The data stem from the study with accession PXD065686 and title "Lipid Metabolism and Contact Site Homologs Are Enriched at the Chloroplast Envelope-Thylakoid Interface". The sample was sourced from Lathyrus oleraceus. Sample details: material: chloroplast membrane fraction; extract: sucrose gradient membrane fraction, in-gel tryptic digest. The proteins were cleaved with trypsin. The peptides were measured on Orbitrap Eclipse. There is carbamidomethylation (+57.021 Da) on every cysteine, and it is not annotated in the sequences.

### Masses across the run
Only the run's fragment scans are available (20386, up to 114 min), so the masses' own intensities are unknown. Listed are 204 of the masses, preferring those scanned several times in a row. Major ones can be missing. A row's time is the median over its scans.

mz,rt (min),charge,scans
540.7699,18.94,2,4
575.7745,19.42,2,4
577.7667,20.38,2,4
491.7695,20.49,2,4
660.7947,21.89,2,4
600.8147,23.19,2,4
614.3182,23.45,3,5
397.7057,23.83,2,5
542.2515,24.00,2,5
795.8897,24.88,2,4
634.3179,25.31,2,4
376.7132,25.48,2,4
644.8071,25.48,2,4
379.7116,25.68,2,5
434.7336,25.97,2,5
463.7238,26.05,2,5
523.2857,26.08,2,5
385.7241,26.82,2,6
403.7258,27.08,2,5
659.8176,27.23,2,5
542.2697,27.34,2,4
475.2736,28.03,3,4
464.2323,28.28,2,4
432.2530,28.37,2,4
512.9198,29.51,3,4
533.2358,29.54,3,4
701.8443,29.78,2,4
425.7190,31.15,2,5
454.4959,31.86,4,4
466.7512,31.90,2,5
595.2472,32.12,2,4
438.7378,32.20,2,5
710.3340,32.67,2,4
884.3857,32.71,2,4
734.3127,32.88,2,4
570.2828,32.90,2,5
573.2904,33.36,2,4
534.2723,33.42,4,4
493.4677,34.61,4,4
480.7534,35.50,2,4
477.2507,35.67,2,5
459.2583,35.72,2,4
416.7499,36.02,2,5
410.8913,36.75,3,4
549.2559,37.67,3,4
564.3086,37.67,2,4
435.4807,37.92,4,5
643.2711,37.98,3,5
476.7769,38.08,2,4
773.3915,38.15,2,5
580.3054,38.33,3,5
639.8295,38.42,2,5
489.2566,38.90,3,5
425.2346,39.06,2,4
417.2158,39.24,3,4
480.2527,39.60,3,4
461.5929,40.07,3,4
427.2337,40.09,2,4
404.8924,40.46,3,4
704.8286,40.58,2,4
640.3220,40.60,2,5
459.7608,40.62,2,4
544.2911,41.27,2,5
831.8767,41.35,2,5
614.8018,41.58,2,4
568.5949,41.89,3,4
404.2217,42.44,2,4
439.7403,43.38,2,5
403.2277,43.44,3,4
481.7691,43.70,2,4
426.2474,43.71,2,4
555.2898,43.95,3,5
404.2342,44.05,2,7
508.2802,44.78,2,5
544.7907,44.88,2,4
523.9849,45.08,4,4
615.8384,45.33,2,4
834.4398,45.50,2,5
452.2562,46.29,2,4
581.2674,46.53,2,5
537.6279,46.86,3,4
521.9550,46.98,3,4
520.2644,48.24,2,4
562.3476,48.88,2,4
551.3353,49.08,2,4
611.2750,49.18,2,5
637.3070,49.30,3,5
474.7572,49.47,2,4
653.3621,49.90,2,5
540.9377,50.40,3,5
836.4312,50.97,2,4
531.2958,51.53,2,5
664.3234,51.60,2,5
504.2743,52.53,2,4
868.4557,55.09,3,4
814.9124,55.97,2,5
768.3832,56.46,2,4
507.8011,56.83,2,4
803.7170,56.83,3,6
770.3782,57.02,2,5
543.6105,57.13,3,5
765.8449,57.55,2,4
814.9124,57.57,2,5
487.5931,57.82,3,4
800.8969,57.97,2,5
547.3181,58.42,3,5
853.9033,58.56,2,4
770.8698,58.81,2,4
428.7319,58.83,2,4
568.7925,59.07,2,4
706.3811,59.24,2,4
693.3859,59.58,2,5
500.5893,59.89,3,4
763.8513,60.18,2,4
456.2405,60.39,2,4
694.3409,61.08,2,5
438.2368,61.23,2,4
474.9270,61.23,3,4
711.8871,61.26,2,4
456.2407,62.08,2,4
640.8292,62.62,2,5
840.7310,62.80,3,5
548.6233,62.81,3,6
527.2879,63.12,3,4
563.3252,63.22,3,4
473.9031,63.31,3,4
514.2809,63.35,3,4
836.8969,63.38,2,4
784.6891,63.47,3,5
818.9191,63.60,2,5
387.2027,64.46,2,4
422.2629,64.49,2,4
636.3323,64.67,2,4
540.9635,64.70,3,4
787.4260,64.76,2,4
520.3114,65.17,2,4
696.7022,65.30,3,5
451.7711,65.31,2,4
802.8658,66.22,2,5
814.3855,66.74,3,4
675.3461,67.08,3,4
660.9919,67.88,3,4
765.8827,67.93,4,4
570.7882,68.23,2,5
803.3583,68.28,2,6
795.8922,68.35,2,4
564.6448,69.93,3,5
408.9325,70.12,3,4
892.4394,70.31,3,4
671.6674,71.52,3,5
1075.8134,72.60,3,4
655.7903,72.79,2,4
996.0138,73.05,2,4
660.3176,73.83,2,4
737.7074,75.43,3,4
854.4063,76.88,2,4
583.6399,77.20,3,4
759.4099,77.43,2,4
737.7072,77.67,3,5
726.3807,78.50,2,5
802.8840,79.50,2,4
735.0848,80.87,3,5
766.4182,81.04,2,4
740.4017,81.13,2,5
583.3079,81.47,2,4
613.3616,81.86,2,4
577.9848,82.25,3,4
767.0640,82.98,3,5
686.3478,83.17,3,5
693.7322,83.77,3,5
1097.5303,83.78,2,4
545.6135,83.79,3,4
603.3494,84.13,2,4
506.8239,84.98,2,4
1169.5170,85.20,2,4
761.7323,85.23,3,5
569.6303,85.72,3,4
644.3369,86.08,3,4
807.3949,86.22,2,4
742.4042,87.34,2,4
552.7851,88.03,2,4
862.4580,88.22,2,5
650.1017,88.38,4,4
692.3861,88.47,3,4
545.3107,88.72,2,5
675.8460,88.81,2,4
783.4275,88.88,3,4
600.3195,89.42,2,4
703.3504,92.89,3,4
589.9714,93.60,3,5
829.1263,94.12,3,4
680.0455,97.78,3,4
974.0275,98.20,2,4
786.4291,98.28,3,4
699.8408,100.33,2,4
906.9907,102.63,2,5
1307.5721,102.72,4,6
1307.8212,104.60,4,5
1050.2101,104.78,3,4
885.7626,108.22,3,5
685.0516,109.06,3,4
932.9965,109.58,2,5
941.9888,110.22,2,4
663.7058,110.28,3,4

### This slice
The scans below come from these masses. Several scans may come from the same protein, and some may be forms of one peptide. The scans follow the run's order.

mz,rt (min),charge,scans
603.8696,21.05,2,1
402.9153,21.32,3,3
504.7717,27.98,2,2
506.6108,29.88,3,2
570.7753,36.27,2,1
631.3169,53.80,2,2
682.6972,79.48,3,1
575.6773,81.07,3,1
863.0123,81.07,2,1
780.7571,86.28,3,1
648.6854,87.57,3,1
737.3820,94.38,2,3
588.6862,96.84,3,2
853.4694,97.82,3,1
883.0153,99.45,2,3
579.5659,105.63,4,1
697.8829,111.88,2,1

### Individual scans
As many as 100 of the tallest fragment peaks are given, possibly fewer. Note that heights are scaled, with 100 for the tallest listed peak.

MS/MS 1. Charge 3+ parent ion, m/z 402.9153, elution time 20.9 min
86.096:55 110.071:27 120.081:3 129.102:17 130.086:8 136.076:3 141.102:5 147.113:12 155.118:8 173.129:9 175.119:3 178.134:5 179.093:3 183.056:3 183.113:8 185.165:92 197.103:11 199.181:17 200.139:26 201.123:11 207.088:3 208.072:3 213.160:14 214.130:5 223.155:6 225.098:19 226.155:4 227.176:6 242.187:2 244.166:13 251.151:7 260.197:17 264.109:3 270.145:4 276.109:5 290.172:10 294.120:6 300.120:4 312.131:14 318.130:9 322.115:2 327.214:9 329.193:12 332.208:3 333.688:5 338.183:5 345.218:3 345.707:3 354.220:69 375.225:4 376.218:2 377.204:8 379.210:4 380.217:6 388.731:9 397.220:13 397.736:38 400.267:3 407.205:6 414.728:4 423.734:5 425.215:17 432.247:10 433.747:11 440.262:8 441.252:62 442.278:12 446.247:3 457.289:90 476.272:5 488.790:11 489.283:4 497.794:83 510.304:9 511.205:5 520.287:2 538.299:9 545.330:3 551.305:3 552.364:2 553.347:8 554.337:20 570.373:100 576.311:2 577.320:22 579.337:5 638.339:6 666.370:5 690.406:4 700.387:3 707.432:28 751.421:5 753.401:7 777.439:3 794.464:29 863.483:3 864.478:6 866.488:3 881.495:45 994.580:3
Marked peaks: immonium L/I at 86.096; immonium H at 110.071; y1-H2O at 129.102; y1-NH3 at 130.086; y1 at 147.113; int. LS-CO at 173.129; int. LS-H2O at 183.113; a2 at 185.165; int. SH-CO at 197.103; int. IL-CO at 199.181; int. LS at 201.123; int. SH-H2O at 207.088; b2 at 213.160; int. GR at 214.130; int. HL-CO at 223.155; int. SH at 225.098; y2-H2O at 226.155; int. IL at 227.176; y2 at 244.166; int. HL at 251.151; int. SSH-H2O at 294.120; int. SSH at 312.131; int. LGR at 327.214; int. SHL at 338.183; y6-NH3²⁺ at 345.707; y6²⁺ at 354.220; y7-H2O²⁺ at 388.731; y7²⁺ at 397.736; y3 at 400.267; int. LSSH at 425.215; y8-H2O²⁺ at 432.247; y4-NH3 at 440.262; y8²⁺ at 441.252; y4 at 457.289; y9-H2O²⁺ at 488.790; y9-NH3²⁺ at 489.283; y9²⁺ at 497.794; y10-H2O²⁺ at 545.330; y5-NH3 at 553.347; y10²⁺ at 554.337; y5 at 570.373; y6-NH3 at 690.406; y6 at 707.432; y7-NH3 at 777.439; y7 at 794.464; y8-H2O at 863.483; y8-NH3 at 864.478; y8 at 881.495; y9 at 994.580
Candidates:
* VILSSHLGRPK 0.99
From: Phosphoglycerate kinase (KIW84_010283, A0A9D5B9J8)

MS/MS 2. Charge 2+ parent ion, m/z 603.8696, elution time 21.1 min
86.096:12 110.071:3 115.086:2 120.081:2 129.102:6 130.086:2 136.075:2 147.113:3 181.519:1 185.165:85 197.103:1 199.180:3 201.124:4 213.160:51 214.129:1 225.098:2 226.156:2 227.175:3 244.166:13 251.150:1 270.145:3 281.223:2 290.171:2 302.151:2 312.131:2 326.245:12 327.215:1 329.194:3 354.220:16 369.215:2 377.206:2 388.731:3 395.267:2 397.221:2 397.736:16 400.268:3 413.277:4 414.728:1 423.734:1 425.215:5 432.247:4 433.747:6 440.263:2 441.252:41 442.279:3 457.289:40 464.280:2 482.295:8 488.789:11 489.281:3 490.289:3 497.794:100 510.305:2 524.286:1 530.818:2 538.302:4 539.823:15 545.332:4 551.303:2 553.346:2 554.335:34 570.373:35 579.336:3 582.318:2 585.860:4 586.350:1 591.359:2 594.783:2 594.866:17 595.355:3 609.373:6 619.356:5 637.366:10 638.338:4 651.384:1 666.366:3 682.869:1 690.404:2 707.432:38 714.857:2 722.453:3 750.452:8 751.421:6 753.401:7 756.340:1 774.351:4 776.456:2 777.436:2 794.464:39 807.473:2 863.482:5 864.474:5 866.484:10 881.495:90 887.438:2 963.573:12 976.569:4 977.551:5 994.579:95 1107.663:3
Same neutral mass as scan 1, at another charge and at about the same time. Shared peaks include that scan's y6²⁺, y7, y7²⁺, y8, y8²⁺, y9, y9²⁺ and y10²⁺.
Marked peaks: immonium L/I at 86.096; immonium H at 110.071; y1-H2O at 129.102; y1-NH3 at 130.086; y1 at 147.113; a2 at 185.165; int. SH-CO at 197.103; int. IL-CO at 199.180; int. LS at 201.124; b2 at 213.160; int. GR at 214.129; int. SH at 225.098; y2-H2O at 226.156; int. IL at 227.175; y2 at 244.166; int. HL at 251.150; int. SSH at 312.131; b3 at 326.245; int. LGR at 327.215; y6²⁺ at 354.220; y7-H2O²⁺ at 388.731; b4-H2O at 395.267; y7²⁺ at 397.736; y3 at 400.268; b4 at 413.277; int. LSSH at 425.215; y8-H2O²⁺ at 432.247; y4-NH3 at 440.263; y8²⁺ at 441.252; y4 at 457.289; b9²⁺ at 482.295; y9-H2O²⁺ at 488.789; y9-NH3²⁺ at 489.281; y9²⁺ at 497.794; b10²⁺ at 530.818; y10-H2O²⁺ at 545.332; y5-NH3 at 553.346; y10²⁺ at 554.335; y5 at 570.373; precursor-H2O²⁺ at 594.866; precursor-NH3²⁺ at 595.355; a6 at 609.373; b6-H2O at 619.356; b6 at 637.366; y6-NH3 at 690.404; y6 at 707.432; a7 at 722.453; b7 at 750.452; y7-H2O at 776.456; y7-NH3 at 777.436; y7 at 794.464; b8 at 807.473; y8-H2O at 863.482; y8-NH3 at 864.474; y8 at 881.495; b9 at 963.573; y9-H2O at 976.569; y9-NH3 at 977.551; y9 at 994.579; y10 at 1107.663
Candidates:
* VILSSHLGRPK 0.99
From: Phosphoglycerate kinase (KIW84_010283, A0A9D5B9J8)

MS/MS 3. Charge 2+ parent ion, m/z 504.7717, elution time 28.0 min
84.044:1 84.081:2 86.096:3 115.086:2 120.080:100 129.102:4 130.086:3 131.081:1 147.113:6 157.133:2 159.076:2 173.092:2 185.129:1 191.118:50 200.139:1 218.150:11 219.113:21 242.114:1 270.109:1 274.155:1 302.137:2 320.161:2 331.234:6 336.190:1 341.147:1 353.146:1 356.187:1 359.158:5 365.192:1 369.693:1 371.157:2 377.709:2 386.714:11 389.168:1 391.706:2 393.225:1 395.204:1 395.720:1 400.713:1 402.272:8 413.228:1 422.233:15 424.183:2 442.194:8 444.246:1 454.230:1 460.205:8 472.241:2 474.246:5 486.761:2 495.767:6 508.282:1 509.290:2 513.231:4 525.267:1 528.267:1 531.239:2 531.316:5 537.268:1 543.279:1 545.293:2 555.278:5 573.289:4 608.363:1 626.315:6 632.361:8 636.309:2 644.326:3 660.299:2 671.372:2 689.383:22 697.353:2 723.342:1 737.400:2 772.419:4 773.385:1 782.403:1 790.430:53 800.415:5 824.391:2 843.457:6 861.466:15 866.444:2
Marked peaks: immonium E-H2O at 84.044; immonium K-NH3 at 84.081; immonium L/I at 86.096; immonium F at 120.080; y1-H2O at 129.102; y1-NH3 at 130.086; int. TG-CO at 131.081; y1 at 147.113; int. AI-CO at 157.133; int. TG at 159.076; int. AT at 173.092; int. AI at 185.129; a2 at 191.118; y2-H2O at 200.139; y2 at 218.150; b2 at 219.113; int. TEA at 302.137; b3 at 320.161; y3 at 331.234; y7-H2O²⁺ at 336.190; int. GTEA at 359.158; y8-H2O²⁺ at 386.714; int. TGTE at 389.168; y8²⁺ at 395.720; y4 at 402.272; y9-H2O²⁺ at 422.233; precursor-H2O²⁺ at 495.767; y5 at 531.316; y6 at 632.361; b7-H2O at 660.299; y7-H2O at 671.372; y7 at 689.383; y8-H2O at 772.419; b8-H2O at 773.385; y8 at 790.430; y9-H2O at 843.457; y9 at 861.466
Candidates:
* FATGTEAIAK 0.99
From: Phosphoglycerate kinase (KIW84_010283, A0A9D5B9J8)

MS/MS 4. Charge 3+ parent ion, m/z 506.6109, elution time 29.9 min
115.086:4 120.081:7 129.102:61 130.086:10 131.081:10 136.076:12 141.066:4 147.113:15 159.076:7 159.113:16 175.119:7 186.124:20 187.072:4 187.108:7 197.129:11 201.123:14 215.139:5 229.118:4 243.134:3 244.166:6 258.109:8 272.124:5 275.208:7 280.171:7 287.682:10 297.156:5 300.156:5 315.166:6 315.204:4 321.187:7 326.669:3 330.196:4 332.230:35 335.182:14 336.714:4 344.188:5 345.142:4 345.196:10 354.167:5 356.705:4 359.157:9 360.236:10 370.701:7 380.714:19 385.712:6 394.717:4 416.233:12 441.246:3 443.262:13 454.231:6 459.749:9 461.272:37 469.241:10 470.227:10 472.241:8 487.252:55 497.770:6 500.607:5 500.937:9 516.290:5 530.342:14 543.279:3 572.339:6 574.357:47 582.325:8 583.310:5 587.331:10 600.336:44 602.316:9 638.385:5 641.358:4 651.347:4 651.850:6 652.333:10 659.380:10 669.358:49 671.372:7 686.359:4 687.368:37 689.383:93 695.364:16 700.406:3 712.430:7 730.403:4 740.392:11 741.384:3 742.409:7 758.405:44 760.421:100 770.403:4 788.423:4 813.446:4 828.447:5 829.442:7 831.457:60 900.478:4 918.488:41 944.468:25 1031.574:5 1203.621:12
Marked peaks: y1-H2O at 129.102; y1-NH3 at 130.086; int. SA-CO at 131.081; int. SA-H2O at 141.066; y1 at 147.113; int. SA at 159.076; int. SV-CO at 159.113; int. GK at 186.124; int. AD at 187.072; int. SV at 187.108; int. LS at 201.123; int. LE-CO at 215.139; int. DL at 229.118; int. LE at 243.134; int. AAD at 258.109; int. VGD at 272.124; y2 at 275.208; y5²⁺ at 287.682; int. EGK-H2O at 297.156; int. ADL at 300.156; int. EGK at 315.166; b3 at 315.204; y3 at 332.230; b7-H2O²⁺ at 335.182; b7²⁺ at 344.188; int. SAAD at 345.142; y6²⁺ at 345.196; int. SVGD at 359.157; b8-H2O²⁺ at 370.701; y7²⁺ at 380.714; y8²⁺ at 416.233; y4-H2O at 443.262; y9²⁺ at 459.749; y4 at 461.272; b5-H2O at 469.241; b5-NH3 at 470.227; b5 at 487.252; precursor-H2O³⁺ at 500.607; precursor-NH3³⁺ at 500.937; y10²⁺ at 516.290; a6 at 572.339; y5 at 574.357; b6-H2O at 582.325; b6-NH3 at 583.310; b6 at 600.336; y12²⁺ at 602.316; y13²⁺ at 651.850; b7-H2O at 669.358; y6-H2O at 671.372; b14²⁺ at 686.359; b7 at 687.368; y6 at 689.383; y14²⁺ at 695.364; b8-H2O at 740.392; b8-NH3 at 741.384; y7-H2O at 742.409; b8 at 758.405; y7 at 760.421; y8-H2O at 813.446; b9 at 829.442; y8 at 831.457; y9-H2O at 900.478; y9 at 918.488; b10 at 944.468; y10 at 1031.574; y12 at 1203.621
Candidates:
* KSVGDLSAADLEGKK 0.99
From: Phosphoglycerate kinase (KIW84_010283, A0A9D5B9J8)

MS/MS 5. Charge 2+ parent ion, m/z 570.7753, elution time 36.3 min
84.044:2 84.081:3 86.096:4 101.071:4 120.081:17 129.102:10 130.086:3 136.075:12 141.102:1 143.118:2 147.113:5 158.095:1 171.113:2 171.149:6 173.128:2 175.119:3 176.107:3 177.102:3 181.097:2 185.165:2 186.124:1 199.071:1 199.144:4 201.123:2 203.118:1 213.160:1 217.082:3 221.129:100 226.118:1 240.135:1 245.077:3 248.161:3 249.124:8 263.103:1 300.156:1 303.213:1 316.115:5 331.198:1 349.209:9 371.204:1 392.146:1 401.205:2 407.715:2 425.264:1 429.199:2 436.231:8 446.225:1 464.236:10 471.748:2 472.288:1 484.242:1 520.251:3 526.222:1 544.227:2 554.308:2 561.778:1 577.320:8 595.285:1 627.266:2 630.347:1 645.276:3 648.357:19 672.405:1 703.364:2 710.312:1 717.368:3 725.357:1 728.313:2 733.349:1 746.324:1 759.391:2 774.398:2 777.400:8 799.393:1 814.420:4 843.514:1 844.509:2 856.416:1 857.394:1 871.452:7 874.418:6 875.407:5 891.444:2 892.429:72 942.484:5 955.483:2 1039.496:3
Marked peaks: immonium E-H2O at 84.044; immonium K-NH3 at 84.081; immonium L/I at 86.096; immonium F at 120.081; y1-H2O at 129.102; y1-NH3 at 130.086; y1 at 147.113; int. DT-H2O at 199.071; int. DT at 217.082; a2 at 221.129; int. N(deam)E at 245.077; y2 at 248.161; b2 at 249.124; int. FN(deam) at 263.103; int. ALD at 300.156; int. N(deam)EA at 316.115; y3-H2O at 331.198; y3 at 349.209; int. FN(deam)E at 392.146; int. ALDT at 401.205; int. N(deam)EAL at 429.199; y4-H2O at 446.225; y4 at 464.236; y9²⁺ at 520.251; y5 at 577.320; y6-H2O at 630.347; y6 at 648.357; y7-H2O at 759.391; y7 at 777.400; y8-H2O at 874.418; y8-NH3 at 875.407; y8 at 892.429; y9 at 1039.496
Candidates:
* TFN(deam)EALDTTK 0.99
From: Phosphoglycerate kinase (KIW84_010283, A0A9D5B9J8)

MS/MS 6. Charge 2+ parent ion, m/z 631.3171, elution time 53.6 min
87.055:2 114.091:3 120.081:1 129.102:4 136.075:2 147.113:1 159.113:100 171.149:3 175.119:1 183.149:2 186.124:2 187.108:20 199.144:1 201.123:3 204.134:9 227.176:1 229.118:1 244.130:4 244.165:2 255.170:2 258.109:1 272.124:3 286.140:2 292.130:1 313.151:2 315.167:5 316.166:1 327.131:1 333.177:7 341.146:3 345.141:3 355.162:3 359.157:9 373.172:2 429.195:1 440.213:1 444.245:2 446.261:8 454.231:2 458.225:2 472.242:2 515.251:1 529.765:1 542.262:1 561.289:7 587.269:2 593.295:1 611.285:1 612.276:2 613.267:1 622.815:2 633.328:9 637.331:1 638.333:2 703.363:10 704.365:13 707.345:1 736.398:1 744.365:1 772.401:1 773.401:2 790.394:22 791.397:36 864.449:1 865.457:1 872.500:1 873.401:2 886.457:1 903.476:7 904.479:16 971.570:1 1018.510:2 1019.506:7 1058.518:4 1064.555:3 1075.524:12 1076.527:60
Marked peaks: y1-H2O at 129.102; y1 at 147.113; a2 at 159.113; y2-H2O at 186.124; b2 at 187.108; int. LS at 201.123; y2 at 204.134; int. DL at 229.118; b3 at 244.130; int. AAD at 258.109; int. VGD at 272.124; int. GDL at 286.140; y3-H2O at 315.167; y3 at 333.177; b4-H2O at 341.146; int. SAAD at 345.141; b4 at 359.157; int. GDLS at 373.172; int. ADLE at 429.195; a5 at 444.245; y4 at 446.261; b5-H2O at 454.231; b5 at 472.242; y5 at 561.289; y7 at 703.363; y8 at 790.394; y9-NH3 at 886.457; y9 at 903.476; y10 at 1018.510; y11 at 1075.524
Candidates:
* SVGDLSAADLEGK 0.99
From: Phosphoglycerate kinase (KIW84_010283, A0A9D5B9J8)

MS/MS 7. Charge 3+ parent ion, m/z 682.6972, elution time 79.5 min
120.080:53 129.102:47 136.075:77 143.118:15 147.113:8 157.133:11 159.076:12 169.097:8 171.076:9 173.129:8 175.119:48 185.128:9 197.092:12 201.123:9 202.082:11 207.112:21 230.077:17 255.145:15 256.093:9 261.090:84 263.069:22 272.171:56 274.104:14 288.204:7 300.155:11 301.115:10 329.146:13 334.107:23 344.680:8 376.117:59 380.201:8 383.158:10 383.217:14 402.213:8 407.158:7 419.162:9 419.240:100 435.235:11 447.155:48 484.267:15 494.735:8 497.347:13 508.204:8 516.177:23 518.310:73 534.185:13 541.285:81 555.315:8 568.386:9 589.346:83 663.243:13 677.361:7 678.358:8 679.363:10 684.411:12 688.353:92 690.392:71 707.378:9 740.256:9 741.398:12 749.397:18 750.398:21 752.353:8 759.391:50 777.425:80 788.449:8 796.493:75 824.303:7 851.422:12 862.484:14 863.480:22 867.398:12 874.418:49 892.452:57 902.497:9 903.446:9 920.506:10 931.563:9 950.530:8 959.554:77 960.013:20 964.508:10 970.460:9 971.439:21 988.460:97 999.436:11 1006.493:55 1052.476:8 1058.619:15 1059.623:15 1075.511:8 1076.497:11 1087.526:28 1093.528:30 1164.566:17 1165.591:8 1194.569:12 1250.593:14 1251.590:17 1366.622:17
Marked peaks: immonium F at 120.080; immonium Y at 136.075; y1 at 175.119; int. LAD at 300.155; int. NDA at 301.115; int. VND at 329.146; y6²⁺ at 344.680; y7²⁺ at 380.201; y3 at 383.217; y4 at 484.267; y9²⁺ at 494.735; b5 at 497.347; y5 at 541.285; b6 at 568.386; y6 at 688.353; y7 at 759.391; b8 at 796.493; y8 at 874.418; a9 at 931.563; b9 at 959.554; y9-H2O at 970.460; y9-NH3 at 971.439; y9 at 988.460; b10 at 1058.619; b10 M+1 at 1059.623; y10 at 1087.526; y11 at 1250.593; y11 M+1 at 1251.590
Candidates:
* KLAALADLYVNDAFGTAHR 0.99
From: Phosphoglycerate kinase (KIW84_010283, A0A9D5B9J8)

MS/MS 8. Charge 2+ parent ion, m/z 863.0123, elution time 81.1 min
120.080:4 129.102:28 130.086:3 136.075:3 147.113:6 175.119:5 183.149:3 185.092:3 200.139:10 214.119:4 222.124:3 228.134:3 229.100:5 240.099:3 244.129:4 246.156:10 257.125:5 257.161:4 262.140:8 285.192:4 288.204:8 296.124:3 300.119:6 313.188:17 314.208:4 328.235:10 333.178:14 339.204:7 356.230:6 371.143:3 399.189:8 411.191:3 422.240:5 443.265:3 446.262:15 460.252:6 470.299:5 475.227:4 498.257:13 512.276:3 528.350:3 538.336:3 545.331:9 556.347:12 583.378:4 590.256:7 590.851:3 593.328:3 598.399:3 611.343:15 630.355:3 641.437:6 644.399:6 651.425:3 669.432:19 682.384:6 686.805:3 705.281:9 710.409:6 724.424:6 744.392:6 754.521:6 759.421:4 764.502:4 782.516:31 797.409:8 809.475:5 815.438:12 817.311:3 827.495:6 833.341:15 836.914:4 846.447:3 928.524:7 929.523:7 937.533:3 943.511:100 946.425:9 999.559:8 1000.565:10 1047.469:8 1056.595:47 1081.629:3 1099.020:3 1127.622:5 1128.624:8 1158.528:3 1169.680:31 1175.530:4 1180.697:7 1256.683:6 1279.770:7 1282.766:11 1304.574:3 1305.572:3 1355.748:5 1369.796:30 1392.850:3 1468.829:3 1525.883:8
Marked peaks: y1-H2O at 129.102; y1-NH3 at 130.086; y1 at 147.113; int. PS at 185.092; b2 at 200.139; y2-H2O at 244.129; b3 at 257.161; y2 at 262.140; int. KGV at 285.192; int. PSD at 300.119; int. SLL at 314.208; a4 at 328.235; y3 at 333.178; b4-NH3 at 339.204; b4 at 356.230; int. PSDV at 399.189; b5 at 443.265; y4 at 446.262; int. PSDVV at 498.257; a6 at 528.350; b6-H2O at 538.336; y5 at 545.331; b6 at 556.347; b12²⁺ at 590.851; int. PSDVVI at 611.343; a7 at 641.437; y6 at 644.399; b7-H2O at 651.425; b7 at 669.432; a8 at 754.521; y7 at 759.421; b8-H2O at 764.502; b8 at 782.516; y16²⁺ at 827.495; y9 at 943.511; y10 at 1056.595; b11 at 1081.629; y11 at 1169.680; b12 at 1180.697; b13 at 1279.770; y12 at 1282.766; y13 at 1369.796; b14 at 1392.850; y15 at 1525.883
Candidates:
* AKGVSLLLPSDVVIADK 0.99
From: Phosphoglycerate kinase (KIW84_010283, A0A9D5B9J8)

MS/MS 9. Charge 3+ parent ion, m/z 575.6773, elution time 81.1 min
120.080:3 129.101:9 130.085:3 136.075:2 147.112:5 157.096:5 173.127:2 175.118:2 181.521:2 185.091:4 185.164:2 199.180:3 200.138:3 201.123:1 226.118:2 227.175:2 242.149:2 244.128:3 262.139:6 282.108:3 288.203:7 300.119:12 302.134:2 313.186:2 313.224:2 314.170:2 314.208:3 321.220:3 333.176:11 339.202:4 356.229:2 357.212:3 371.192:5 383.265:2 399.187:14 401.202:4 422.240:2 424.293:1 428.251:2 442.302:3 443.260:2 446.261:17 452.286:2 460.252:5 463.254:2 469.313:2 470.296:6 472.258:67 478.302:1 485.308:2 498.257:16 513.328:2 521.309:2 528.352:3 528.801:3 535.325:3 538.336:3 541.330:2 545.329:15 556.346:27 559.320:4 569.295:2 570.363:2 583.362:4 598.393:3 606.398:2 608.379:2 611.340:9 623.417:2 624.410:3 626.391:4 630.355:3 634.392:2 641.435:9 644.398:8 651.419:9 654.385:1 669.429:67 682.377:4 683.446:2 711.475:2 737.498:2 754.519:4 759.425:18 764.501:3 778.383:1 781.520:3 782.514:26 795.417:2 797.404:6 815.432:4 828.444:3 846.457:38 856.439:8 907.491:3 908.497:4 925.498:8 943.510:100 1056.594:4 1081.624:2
The same neutral mass as scan 8, in a different charge state and at about the same time. The peaks in common include scan 8's y2, y3, y4, y5, y6, y7, y9 and y10.
Marked peaks: b3-H2O²⁺ at 120.080; y1-H2O at 129.101; y1-NH3 at 130.085; y1 at 147.112; int. GV at 157.096; int. SL-CO at 173.127; int. PS at 185.091; int. LL-CO at 199.180; b2 at 200.138; int. SL at 201.123; int. LL at 227.175; y2-H2O at 244.128; y2 at 262.139; int. PSD-H2O at 282.108; int. PSD at 300.119; int. SDV at 302.134; int. DVV at 314.170; int. SLL at 314.208; y3 at 333.176; b4-NH3 at 339.202; b4 at 356.229; int. GVSL at 357.212; int. VVIA at 383.265; int. PSDV at 399.187; int. SDVV at 401.202; y4-H2O at 428.251; b5 at 443.260; y4 at 446.261; y9-H2O²⁺ at 463.254; y9²⁺ at 472.258; int. PSDVV at 498.257; a6 at 528.352; y10²⁺ at 528.801; b6-H2O at 538.336; y5 at 545.329; b6 at 556.346; int. PSDVVI at 611.340; y6-H2O at 626.391; a7 at 641.435; y6 at 644.398; b7-H2O at 651.419; b7 at 669.429; a8 at 754.519; y7 at 759.425; b8-H2O at 764.501; b8 at 782.514; y8-H2O at 828.444; y8 at 846.457; y9-H2O at 925.498; y9 at 943.510; y10 at 1056.594; b11 at 1081.624
Candidates:
* AKGVSLLLPSDVVIADK 0.99
From: Phosphoglycerate kinase (KIW84_010283, A0A9D5B9J8)

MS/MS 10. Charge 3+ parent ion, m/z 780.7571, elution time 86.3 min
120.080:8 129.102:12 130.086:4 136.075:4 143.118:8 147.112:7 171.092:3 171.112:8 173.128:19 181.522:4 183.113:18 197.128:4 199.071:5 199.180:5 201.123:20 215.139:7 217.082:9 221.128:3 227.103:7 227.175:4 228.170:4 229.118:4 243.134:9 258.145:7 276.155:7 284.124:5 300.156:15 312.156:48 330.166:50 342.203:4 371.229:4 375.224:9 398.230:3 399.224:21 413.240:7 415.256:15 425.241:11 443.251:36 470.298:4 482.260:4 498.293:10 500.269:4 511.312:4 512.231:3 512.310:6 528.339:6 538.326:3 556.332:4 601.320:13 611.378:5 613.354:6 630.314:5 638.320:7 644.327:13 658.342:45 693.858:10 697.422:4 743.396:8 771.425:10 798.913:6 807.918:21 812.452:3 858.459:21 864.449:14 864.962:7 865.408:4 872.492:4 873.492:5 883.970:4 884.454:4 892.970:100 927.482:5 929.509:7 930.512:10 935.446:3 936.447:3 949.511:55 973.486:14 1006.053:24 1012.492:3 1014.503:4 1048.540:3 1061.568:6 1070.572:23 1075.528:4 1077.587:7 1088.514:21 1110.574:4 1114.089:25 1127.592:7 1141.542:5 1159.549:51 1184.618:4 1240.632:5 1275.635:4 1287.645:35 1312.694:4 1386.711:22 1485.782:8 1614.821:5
Marked peaks: y1-H2O at 129.102; y1-NH3 at 130.086; int. IG-CO at 143.118; y1 at 147.112; int. IG at 171.112; a2 at 173.128; b2-H2O at 183.113; int. SE-H2O at 199.071; int. LI-CO at 199.180; b2 at 201.123; int. EL-CO at 215.139; int. SE at 217.082; int. PE at 227.103; int. LI at 227.175; int. VK at 228.170; int. EV at 229.118; int. EL at 243.134; y2-H2O at 258.145; y2 at 276.155; int. GPE at 284.124; int. GIE at 300.156; b3-H2O at 312.156; b3 at 330.166; int. IEV at 342.203; y3 at 375.224; int. GIEV at 399.224; int. ELIG at 413.240; a4 at 415.256; b4-H2O at 425.241; b4 at 443.251; a5 at 528.339; b5-H2O at 538.326; b5 at 556.332; y5 at 601.320; b6 at 613.354; y12²⁺ at 644.327; y6 at 658.342; y13²⁺ at 693.858; y14²⁺ at 743.396; y7 at 771.425; y15-H2O²⁺ at 798.913; y15²⁺ at 807.918; y8 at 858.459; y17-H2O²⁺ at 883.970; y17-NH3²⁺ at 884.454; y17²⁺ at 892.970; y18²⁺ at 949.511; y9 at 973.486; y19²⁺ at 1006.053; y20-H2O²⁺ at 1061.568; y20²⁺ at 1070.572; y10 at 1088.514; y21²⁺ at 1114.089; y11-H2O at 1141.542; y11 at 1159.549; y12 at 1287.645; y13 at 1386.711; y14 at 1485.782; y15 at 1614.821
Candidates:
* LSELIGIEVVKADDSIGPEVEK 0.99
From: Phosphoglycerate kinase (KIW84_010283, A0A9D5B9J8)

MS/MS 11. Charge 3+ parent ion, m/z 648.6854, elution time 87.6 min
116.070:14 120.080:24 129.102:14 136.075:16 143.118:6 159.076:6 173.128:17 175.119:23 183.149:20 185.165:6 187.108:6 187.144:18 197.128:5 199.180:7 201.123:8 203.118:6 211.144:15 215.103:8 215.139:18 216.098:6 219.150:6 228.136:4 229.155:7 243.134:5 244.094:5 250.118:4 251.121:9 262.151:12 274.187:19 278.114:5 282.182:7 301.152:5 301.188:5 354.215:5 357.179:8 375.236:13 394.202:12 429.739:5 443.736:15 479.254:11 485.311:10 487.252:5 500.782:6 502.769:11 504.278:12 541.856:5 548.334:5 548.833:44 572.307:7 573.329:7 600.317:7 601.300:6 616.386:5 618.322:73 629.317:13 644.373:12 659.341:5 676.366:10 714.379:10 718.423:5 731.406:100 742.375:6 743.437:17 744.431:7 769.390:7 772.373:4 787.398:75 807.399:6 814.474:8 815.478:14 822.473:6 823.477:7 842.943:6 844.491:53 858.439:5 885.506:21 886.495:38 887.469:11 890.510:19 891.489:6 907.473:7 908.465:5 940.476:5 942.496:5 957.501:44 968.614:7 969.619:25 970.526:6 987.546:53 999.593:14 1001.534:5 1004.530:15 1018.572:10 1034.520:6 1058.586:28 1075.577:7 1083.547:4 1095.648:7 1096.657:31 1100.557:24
Marked peaks: b2 at 159.076; y1 at 175.119; y2 at 262.151; y5-NH3²⁺ at 301.152; int. LNE at 357.179; y3 at 375.236; y4-NH3 at 487.252; y4 at 504.278; y5-NH3 at 601.300; y5 at 618.322; y6-NH3 at 714.379; y6 at 731.406; y7 at 844.491; b11 at 1100.557
Candidates:
* ASALKDSQVAEILNEISR 0.90
From: a variant or close relative of Armadillo-like repeats domain-containing protein (KIW84_063209, A0A9D4W7Y8)

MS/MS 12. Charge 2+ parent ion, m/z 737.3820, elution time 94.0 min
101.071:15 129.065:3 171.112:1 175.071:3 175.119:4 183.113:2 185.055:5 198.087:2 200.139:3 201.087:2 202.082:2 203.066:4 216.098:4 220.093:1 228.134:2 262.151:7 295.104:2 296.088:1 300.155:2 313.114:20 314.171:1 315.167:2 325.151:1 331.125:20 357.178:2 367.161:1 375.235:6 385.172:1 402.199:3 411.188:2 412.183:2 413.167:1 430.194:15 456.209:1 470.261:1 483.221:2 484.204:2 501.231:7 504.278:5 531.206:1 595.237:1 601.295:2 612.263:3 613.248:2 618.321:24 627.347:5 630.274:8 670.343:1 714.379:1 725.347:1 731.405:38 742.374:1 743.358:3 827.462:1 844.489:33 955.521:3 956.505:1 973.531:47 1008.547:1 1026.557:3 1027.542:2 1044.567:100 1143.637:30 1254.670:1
Against scan 11, the neutral mass is about 470.28 Da lighter. Recurring here: that scan's y1, y2, y3, y4, y5, y6 and y7. Shifted by that mass: that scan's b11 to 630.274 (b6 here).
Marked peaks: immonium Q at 101.071; int. VA at 171.112; a2 at 175.071; y1 at 175.119; b2-H2O at 185.055; int. SQ-H2O at 198.087; int. QV-CO at 200.139; int. AE at 201.087; b2 at 203.066; int. SQ at 216.098; int. QV at 228.134; y2 at 262.151; int. VAE at 300.155; b3-H2O at 313.114; int. AEI at 314.171; int. SQV at 315.167; b3 at 331.125; int. LNE at 357.178; y3 at 375.235; a4 at 402.199; b4-H2O at 412.183; b4-NH3 at 413.167; b4 at 430.194; int. EILN at 470.261; b5-H2O at 483.221; b5-NH3 at 484.204; b5 at 501.231; y4 at 504.278; y5-NH3 at 601.295; b6-H2O at 612.263; b6-NH3 at 613.248; y5 at 618.321; y11-H2O²⁺ at 627.347; b6 at 630.274; y6-NH3 at 714.379; b7-H2O at 725.347; y6 at 731.405; b7 at 743.358; y7-NH3 at 827.462; y7 at 844.489; y8-H2O at 955.521; y8-NH3 at 956.505; y8 at 973.531; y9-H2O at 1026.557; y9-NH3 at 1027.542; y9 at 1044.567; y10 at 1143.637; y11-NH3 at 1254.670
Candidates:
* DSQVAEILNEISR 0.99
From: Armadillo-like repeats domain-containing protein (KIW84_063209, A0A9D4W7Y8)

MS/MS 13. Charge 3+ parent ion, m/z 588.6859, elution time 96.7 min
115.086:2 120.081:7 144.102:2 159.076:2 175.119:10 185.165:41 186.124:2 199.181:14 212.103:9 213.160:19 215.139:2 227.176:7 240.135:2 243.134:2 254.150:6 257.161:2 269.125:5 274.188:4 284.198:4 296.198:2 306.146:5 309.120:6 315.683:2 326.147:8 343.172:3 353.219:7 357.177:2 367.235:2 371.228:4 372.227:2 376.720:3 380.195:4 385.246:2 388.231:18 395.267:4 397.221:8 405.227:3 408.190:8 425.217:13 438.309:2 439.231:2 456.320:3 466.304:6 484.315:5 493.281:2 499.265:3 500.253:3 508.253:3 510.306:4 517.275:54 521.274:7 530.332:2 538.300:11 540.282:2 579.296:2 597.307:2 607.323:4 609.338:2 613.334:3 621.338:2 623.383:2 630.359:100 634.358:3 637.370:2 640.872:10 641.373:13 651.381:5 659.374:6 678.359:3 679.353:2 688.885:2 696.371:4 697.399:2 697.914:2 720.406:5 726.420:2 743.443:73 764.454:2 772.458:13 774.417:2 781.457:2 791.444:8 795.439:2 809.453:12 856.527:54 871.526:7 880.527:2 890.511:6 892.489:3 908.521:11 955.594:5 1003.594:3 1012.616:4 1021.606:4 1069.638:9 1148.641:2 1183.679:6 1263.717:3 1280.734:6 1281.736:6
Marked peaks: int. AS at 159.076; y1 at 175.119; a2 at 185.165; int. LL-CO at 199.181; int. PN at 212.103; b2 at 213.160; int. LE-CO at 215.139; int. LL at 227.176; int. LE at 243.134; y2-NH3 at 257.161; int. PNG at 269.125; y2 at 274.188; b3 at 284.198; y5²⁺ at 315.683; int. PNGG at 326.147; b4-H2O at 353.219; int. LEN at 357.177; b4 at 371.228; y6²⁺ at 372.227; y3 at 388.231; int. PNGGV at 425.217; a5 at 456.320; b5-H2O at 466.304; b5 at 484.315; y4-H2O at 499.265; y4-NH3 at 500.253; y4 at 517.275; int. PNGGVL at 538.300; y5-NH3 at 613.334; y5 at 630.359; y12²⁺ at 640.872; y12²⁺ M+1 at 641.373; y6-NH3 at 726.420; y6 at 743.443; a9 at 781.457; b9-H2O at 791.444; b9 at 809.453; y7 at 856.527; a10 at 880.527; b10-H2O at 890.511; b10 at 908.521; y8 at 955.594; b11-H2O at 1003.594; y9 at 1012.616; b11 at 1021.606; y10 at 1069.638; y11 at 1183.679; y12-NH3 at 1263.717; y12 at 1280.734; y12 M+1 at 1281.736
Candidates:
* LVASLPNGGVLLLENVR 0.99
From: Phosphoglycerate kinase (KIW84_010283, A0A9D5B9J8)

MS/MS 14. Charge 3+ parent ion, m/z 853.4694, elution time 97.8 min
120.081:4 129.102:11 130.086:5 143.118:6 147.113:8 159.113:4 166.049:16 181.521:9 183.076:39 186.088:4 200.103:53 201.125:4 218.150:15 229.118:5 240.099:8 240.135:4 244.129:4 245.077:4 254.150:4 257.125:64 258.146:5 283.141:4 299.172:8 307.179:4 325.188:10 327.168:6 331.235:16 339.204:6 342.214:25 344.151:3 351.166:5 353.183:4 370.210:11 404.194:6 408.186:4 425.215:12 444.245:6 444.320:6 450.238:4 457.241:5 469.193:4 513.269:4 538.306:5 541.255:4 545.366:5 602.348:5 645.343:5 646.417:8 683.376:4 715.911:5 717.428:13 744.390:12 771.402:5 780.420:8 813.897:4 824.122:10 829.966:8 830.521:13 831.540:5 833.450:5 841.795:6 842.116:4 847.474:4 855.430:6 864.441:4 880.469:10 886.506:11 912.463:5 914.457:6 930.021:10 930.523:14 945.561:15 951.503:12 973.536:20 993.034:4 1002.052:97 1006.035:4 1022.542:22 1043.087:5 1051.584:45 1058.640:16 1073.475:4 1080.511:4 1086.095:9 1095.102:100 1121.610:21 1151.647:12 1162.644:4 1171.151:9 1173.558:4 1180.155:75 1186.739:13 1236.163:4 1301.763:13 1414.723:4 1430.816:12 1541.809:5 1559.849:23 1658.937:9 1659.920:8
Marked peaks: y1-H2O at 129.102; y1-NH3 at 130.086; y1 at 147.113; b2-NH3 at 183.076; int. QG at 186.088; b2 at 200.103; y2-NH3 at 201.125; y2 at 218.150; int. VE at 229.118; b3-NH3 at 240.099; int. GLS-H2O at 240.135; int. DK at 244.129; int. ED at 245.077; b3 at 257.125; int. GLS at 258.146; int. QGL at 299.172; y3 at 331.235; a4 at 342.214; b4-NH3 at 353.183; b4 at 370.210; y4 at 444.320; b5 at 457.241; b6-H2O at 538.306; y5 at 545.366; y6 at 646.417; y13²⁺ at 715.911; y14²⁺ at 780.420; y15²⁺ at 829.966; precursor-H2O³⁺ at 847.474; y16²⁺ at 886.506; b18-H2O²⁺ at 912.463; y17²⁺ at 930.021; y17²⁺ M+1 at 930.523; y9 at 945.561; y18²⁺ at 973.536; y19-H2O²⁺ at 993.034; y19²⁺ at 1002.052; y20-NH3²⁺ at 1043.087; y20²⁺ at 1051.584; y10 at 1058.640; y21-H2O²⁺ at 1086.095; y21²⁺ at 1095.102; y22²⁺ at 1151.647; y23²⁺ at 1180.155; y11 at 1186.739; y12 at 1301.763; y13 at 1430.816; y14 at 1559.849; y15 at 1658.937
Candidates:
* AQGLSVGSSLVEEDKLDLATTLLAK 0.99
From: Phosphoglycerate kinase (KIW84_010283, A0A9D5B9J8)

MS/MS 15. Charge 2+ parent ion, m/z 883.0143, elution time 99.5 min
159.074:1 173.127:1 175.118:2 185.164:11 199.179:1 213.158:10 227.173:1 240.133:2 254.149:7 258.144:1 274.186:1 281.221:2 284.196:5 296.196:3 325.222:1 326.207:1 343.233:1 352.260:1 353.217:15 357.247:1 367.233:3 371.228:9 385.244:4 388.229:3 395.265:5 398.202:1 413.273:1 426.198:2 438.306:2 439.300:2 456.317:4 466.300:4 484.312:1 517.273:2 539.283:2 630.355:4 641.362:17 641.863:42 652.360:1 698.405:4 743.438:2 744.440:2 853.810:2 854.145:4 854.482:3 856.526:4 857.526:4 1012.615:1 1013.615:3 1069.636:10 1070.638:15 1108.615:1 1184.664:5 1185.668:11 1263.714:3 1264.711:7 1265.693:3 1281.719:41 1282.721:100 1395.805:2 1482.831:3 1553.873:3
Against scan 13, this peptide measures about 0.98 Da heavier. Shared peaks include that scan's y2, y3, y4, y5, y6, y7, y9 and y10. Shifted by that mass, divided by the ion's charge: that scan's y11 to 1184.664, y12 to 1281.719, y12²⁺ to 641.362.
Marked peaks: y1 at 175.118; a2 at 185.164; b2 at 213.158; int. VAS-H2O at 240.133; int. VAS at 258.144; y2 at 274.186; b3 at 284.196; a4 at 343.233; b4-H2O at 353.217; b4 at 371.228; y3 at 388.229; int. PN(deam)GGV at 426.198; a5 at 456.317; b5-H2O at 466.300; b5 at 484.312; y4 at 517.273; int. PN(deam)GGVL at 539.283; y5 at 630.355; y12²⁺ at 641.362; y6 at 743.438; y7 at 856.526; y9 at 1012.615; y10 at 1069.636; y11 at 1184.664; y12-H2O at 1263.714; y12 at 1281.719
Candidates:
* LVASLPN(deam)GGVLLLENVR 0.90
From: Phosphoglycerate kinase (KIW84_010283, A0A9D5B9J8)

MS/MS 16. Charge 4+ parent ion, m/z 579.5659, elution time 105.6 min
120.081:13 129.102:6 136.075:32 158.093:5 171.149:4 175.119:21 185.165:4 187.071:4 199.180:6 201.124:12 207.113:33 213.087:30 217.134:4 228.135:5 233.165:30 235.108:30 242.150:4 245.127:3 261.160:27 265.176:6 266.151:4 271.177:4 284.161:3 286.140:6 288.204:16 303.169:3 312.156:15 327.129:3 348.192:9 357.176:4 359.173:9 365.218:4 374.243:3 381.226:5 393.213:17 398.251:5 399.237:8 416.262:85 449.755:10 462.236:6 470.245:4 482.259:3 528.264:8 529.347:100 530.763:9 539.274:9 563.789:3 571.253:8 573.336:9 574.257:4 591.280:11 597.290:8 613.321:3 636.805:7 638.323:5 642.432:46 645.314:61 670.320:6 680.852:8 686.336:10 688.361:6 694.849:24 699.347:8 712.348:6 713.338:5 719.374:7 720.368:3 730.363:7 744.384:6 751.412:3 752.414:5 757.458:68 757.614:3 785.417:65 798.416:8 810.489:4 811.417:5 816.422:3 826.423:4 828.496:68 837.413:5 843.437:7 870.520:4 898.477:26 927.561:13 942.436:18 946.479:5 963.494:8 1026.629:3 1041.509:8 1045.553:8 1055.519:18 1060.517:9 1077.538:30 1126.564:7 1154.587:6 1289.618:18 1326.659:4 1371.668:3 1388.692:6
Marked peaks: immonium F at 120.081; immonium Y at 136.075; y1-NH3 at 158.093; y1 at 175.119; int. AD at 187.071; a2 at 207.113; int. PD at 213.087; int. PF-CO at 217.134; int. LN at 228.135; b2 at 235.108; int. IQ at 242.150; int. PF at 245.127; y4²⁺ at 265.176; y2-NH3 at 271.177; int. VAD at 286.140; y2 at 288.204; int. PDV at 312.156; int. NPD at 327.129; b3 at 348.192; int. LNE at 357.176; int. PFN at 359.173; y3-H2O at 398.251; y3-NH3 at 399.237; y3 at 416.262; b4 at 462.236; int. PDVVA at 482.259; y4 at 529.347; b9-NH3²⁺ at 530.763; b9²⁺ at 539.274; int. PFNPD at 571.253; b5-NH3 at 574.257; b5 at 591.280; int. PDVVAD at 597.290; b11-NH3²⁺ at 636.805; y5 at 642.432; b11²⁺ at 645.314; int. PFNPDV at 670.320; b12-NH3²⁺ at 686.336; b12²⁺ at 694.849; b6 at 719.374; b13²⁺ at 744.384; y6 at 757.458; b7-H2O at 798.416; y7-H2O at 810.489; b7 at 816.422; y7 at 828.496; b15²⁺ at 837.413; y8 at 927.561; b8-NH3 at 946.479; b8 at 963.494; y9 at 1026.629; b9-NH3 at 1060.517; b9 at 1077.538; b11 at 1289.618; b12-NH3 at 1371.668; b12 at 1388.692
Candidates:
* YALNEKPFNPDVVADLIQLR 0.99
From: Armadillo-like repeats domain-containing protein (KIW84_063209, A0A9D4W7Y8)

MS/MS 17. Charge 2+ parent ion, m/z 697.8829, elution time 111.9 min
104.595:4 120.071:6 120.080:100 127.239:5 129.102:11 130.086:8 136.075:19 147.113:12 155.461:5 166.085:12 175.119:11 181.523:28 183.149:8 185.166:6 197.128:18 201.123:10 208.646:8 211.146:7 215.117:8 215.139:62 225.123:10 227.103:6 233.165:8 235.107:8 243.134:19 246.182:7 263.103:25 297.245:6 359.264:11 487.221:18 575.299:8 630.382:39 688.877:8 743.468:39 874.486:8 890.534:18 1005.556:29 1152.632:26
Marked peaks: immonium F at 120.080; y1-H2O at 129.102; y1-NH3 at 130.086; y1 at 147.113; a2 at 215.139; b2-H2O at 225.123; int. FD-CO at 235.107; b2 at 243.134; y2 at 246.182; int. FD at 263.103; y3 at 359.264; b4-H2O at 487.221; y6 at 630.382; precursor-H2O²⁺ at 688.877; y7 at 743.468; y8 at 890.534; y9 at 1005.556; y10 at 1152.632
Candidates:
* ELFDFIAAELVK 0.99
From: Phosphotransferase (KIW84_046006, A0A9D5AUX6)

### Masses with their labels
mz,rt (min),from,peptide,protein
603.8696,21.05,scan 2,VILSSHLGRPK,Phosphoglycerate kinase (A0A9D5B9J8)
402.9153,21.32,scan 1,VILSSHLGRPK,Phosphoglycerate kinase (A0A9D5B9J8)
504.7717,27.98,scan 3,FATGTEAIAK,Phosphoglycerate kinase (A0A9D5B9J8)
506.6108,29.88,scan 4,KSVGDLSAADLEGKK,Phosphoglycerate kinase (A0A9D5B9J8)
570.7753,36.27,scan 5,TFN(deam)EALDTTK,Phosphoglycerate kinase (A0A9D5B9J8)
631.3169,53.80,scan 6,SVGDLSAADLEGK,Phosphoglycerate kinase (A0A9D5B9J8)
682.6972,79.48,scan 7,KLAALADLYVNDAFGTAHR,Phosphoglycerate kinase (A0A9D5B9J8)
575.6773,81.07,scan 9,AKGVSLLLPSDVVIADK,Phosphoglycerate kinase (A0A9D5B9J8)
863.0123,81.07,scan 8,AKGVSLLLPSDVVIADK,Phosphoglycerate kinase (A0A9D5B9J8)
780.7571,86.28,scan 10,LSELIGIEVVKADDSIGPEVEK,Phosphoglycerate kinase (A0A9D5B9J8)
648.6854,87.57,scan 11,ASALKDSQVAEILNEISR,a variant or close relative of Armadillo-like repeats domain-containing protein (A0A9D4W7Y8)
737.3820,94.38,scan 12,DSQVAEILNEISR,Armadillo-like repeats domain-containing protein (A0A9D4W7Y8)
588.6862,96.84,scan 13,LVASLPNGGVLLLENVR,Phosphoglycerate kinase (A0A9D5B9J8)
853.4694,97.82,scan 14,AQGLSVGSSLVEEDKLDLATTLLAK,Phosphoglycerate kinase (A0A9D5B9J8)
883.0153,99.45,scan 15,LVASLPN(deam)GGVLLLENVR,Phosphoglycerate kinase (A0A9D5B9J8)
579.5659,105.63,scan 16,YALNEKPFNPDVVADLIQLR,Armadillo-like repeats domain-containing protein (A0A9D4W7Y8)
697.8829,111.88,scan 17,ELFDFIAAELVK,Phosphotransferase (A0A9D5AUX6)

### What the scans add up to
- Scans 1, 2, 3, 4, 5, 6, 7, 8, 9, 10, 13, 14 and 15: 10 peptides of Phosphoglycerate kinase (KIW84_010283, A0A9D5B9J8). These scans cover residues 79-93, 133-143, 158-196, 211-229, 307-331, 334-350, 381-390 and 406-415 of its 480 residues.
- Scans 11, 12 and 16: 3 peptides of Armadillo-like repeats domain-containing protein (KIW84_063209, A0A9D4W7Y8) or of its close relatives.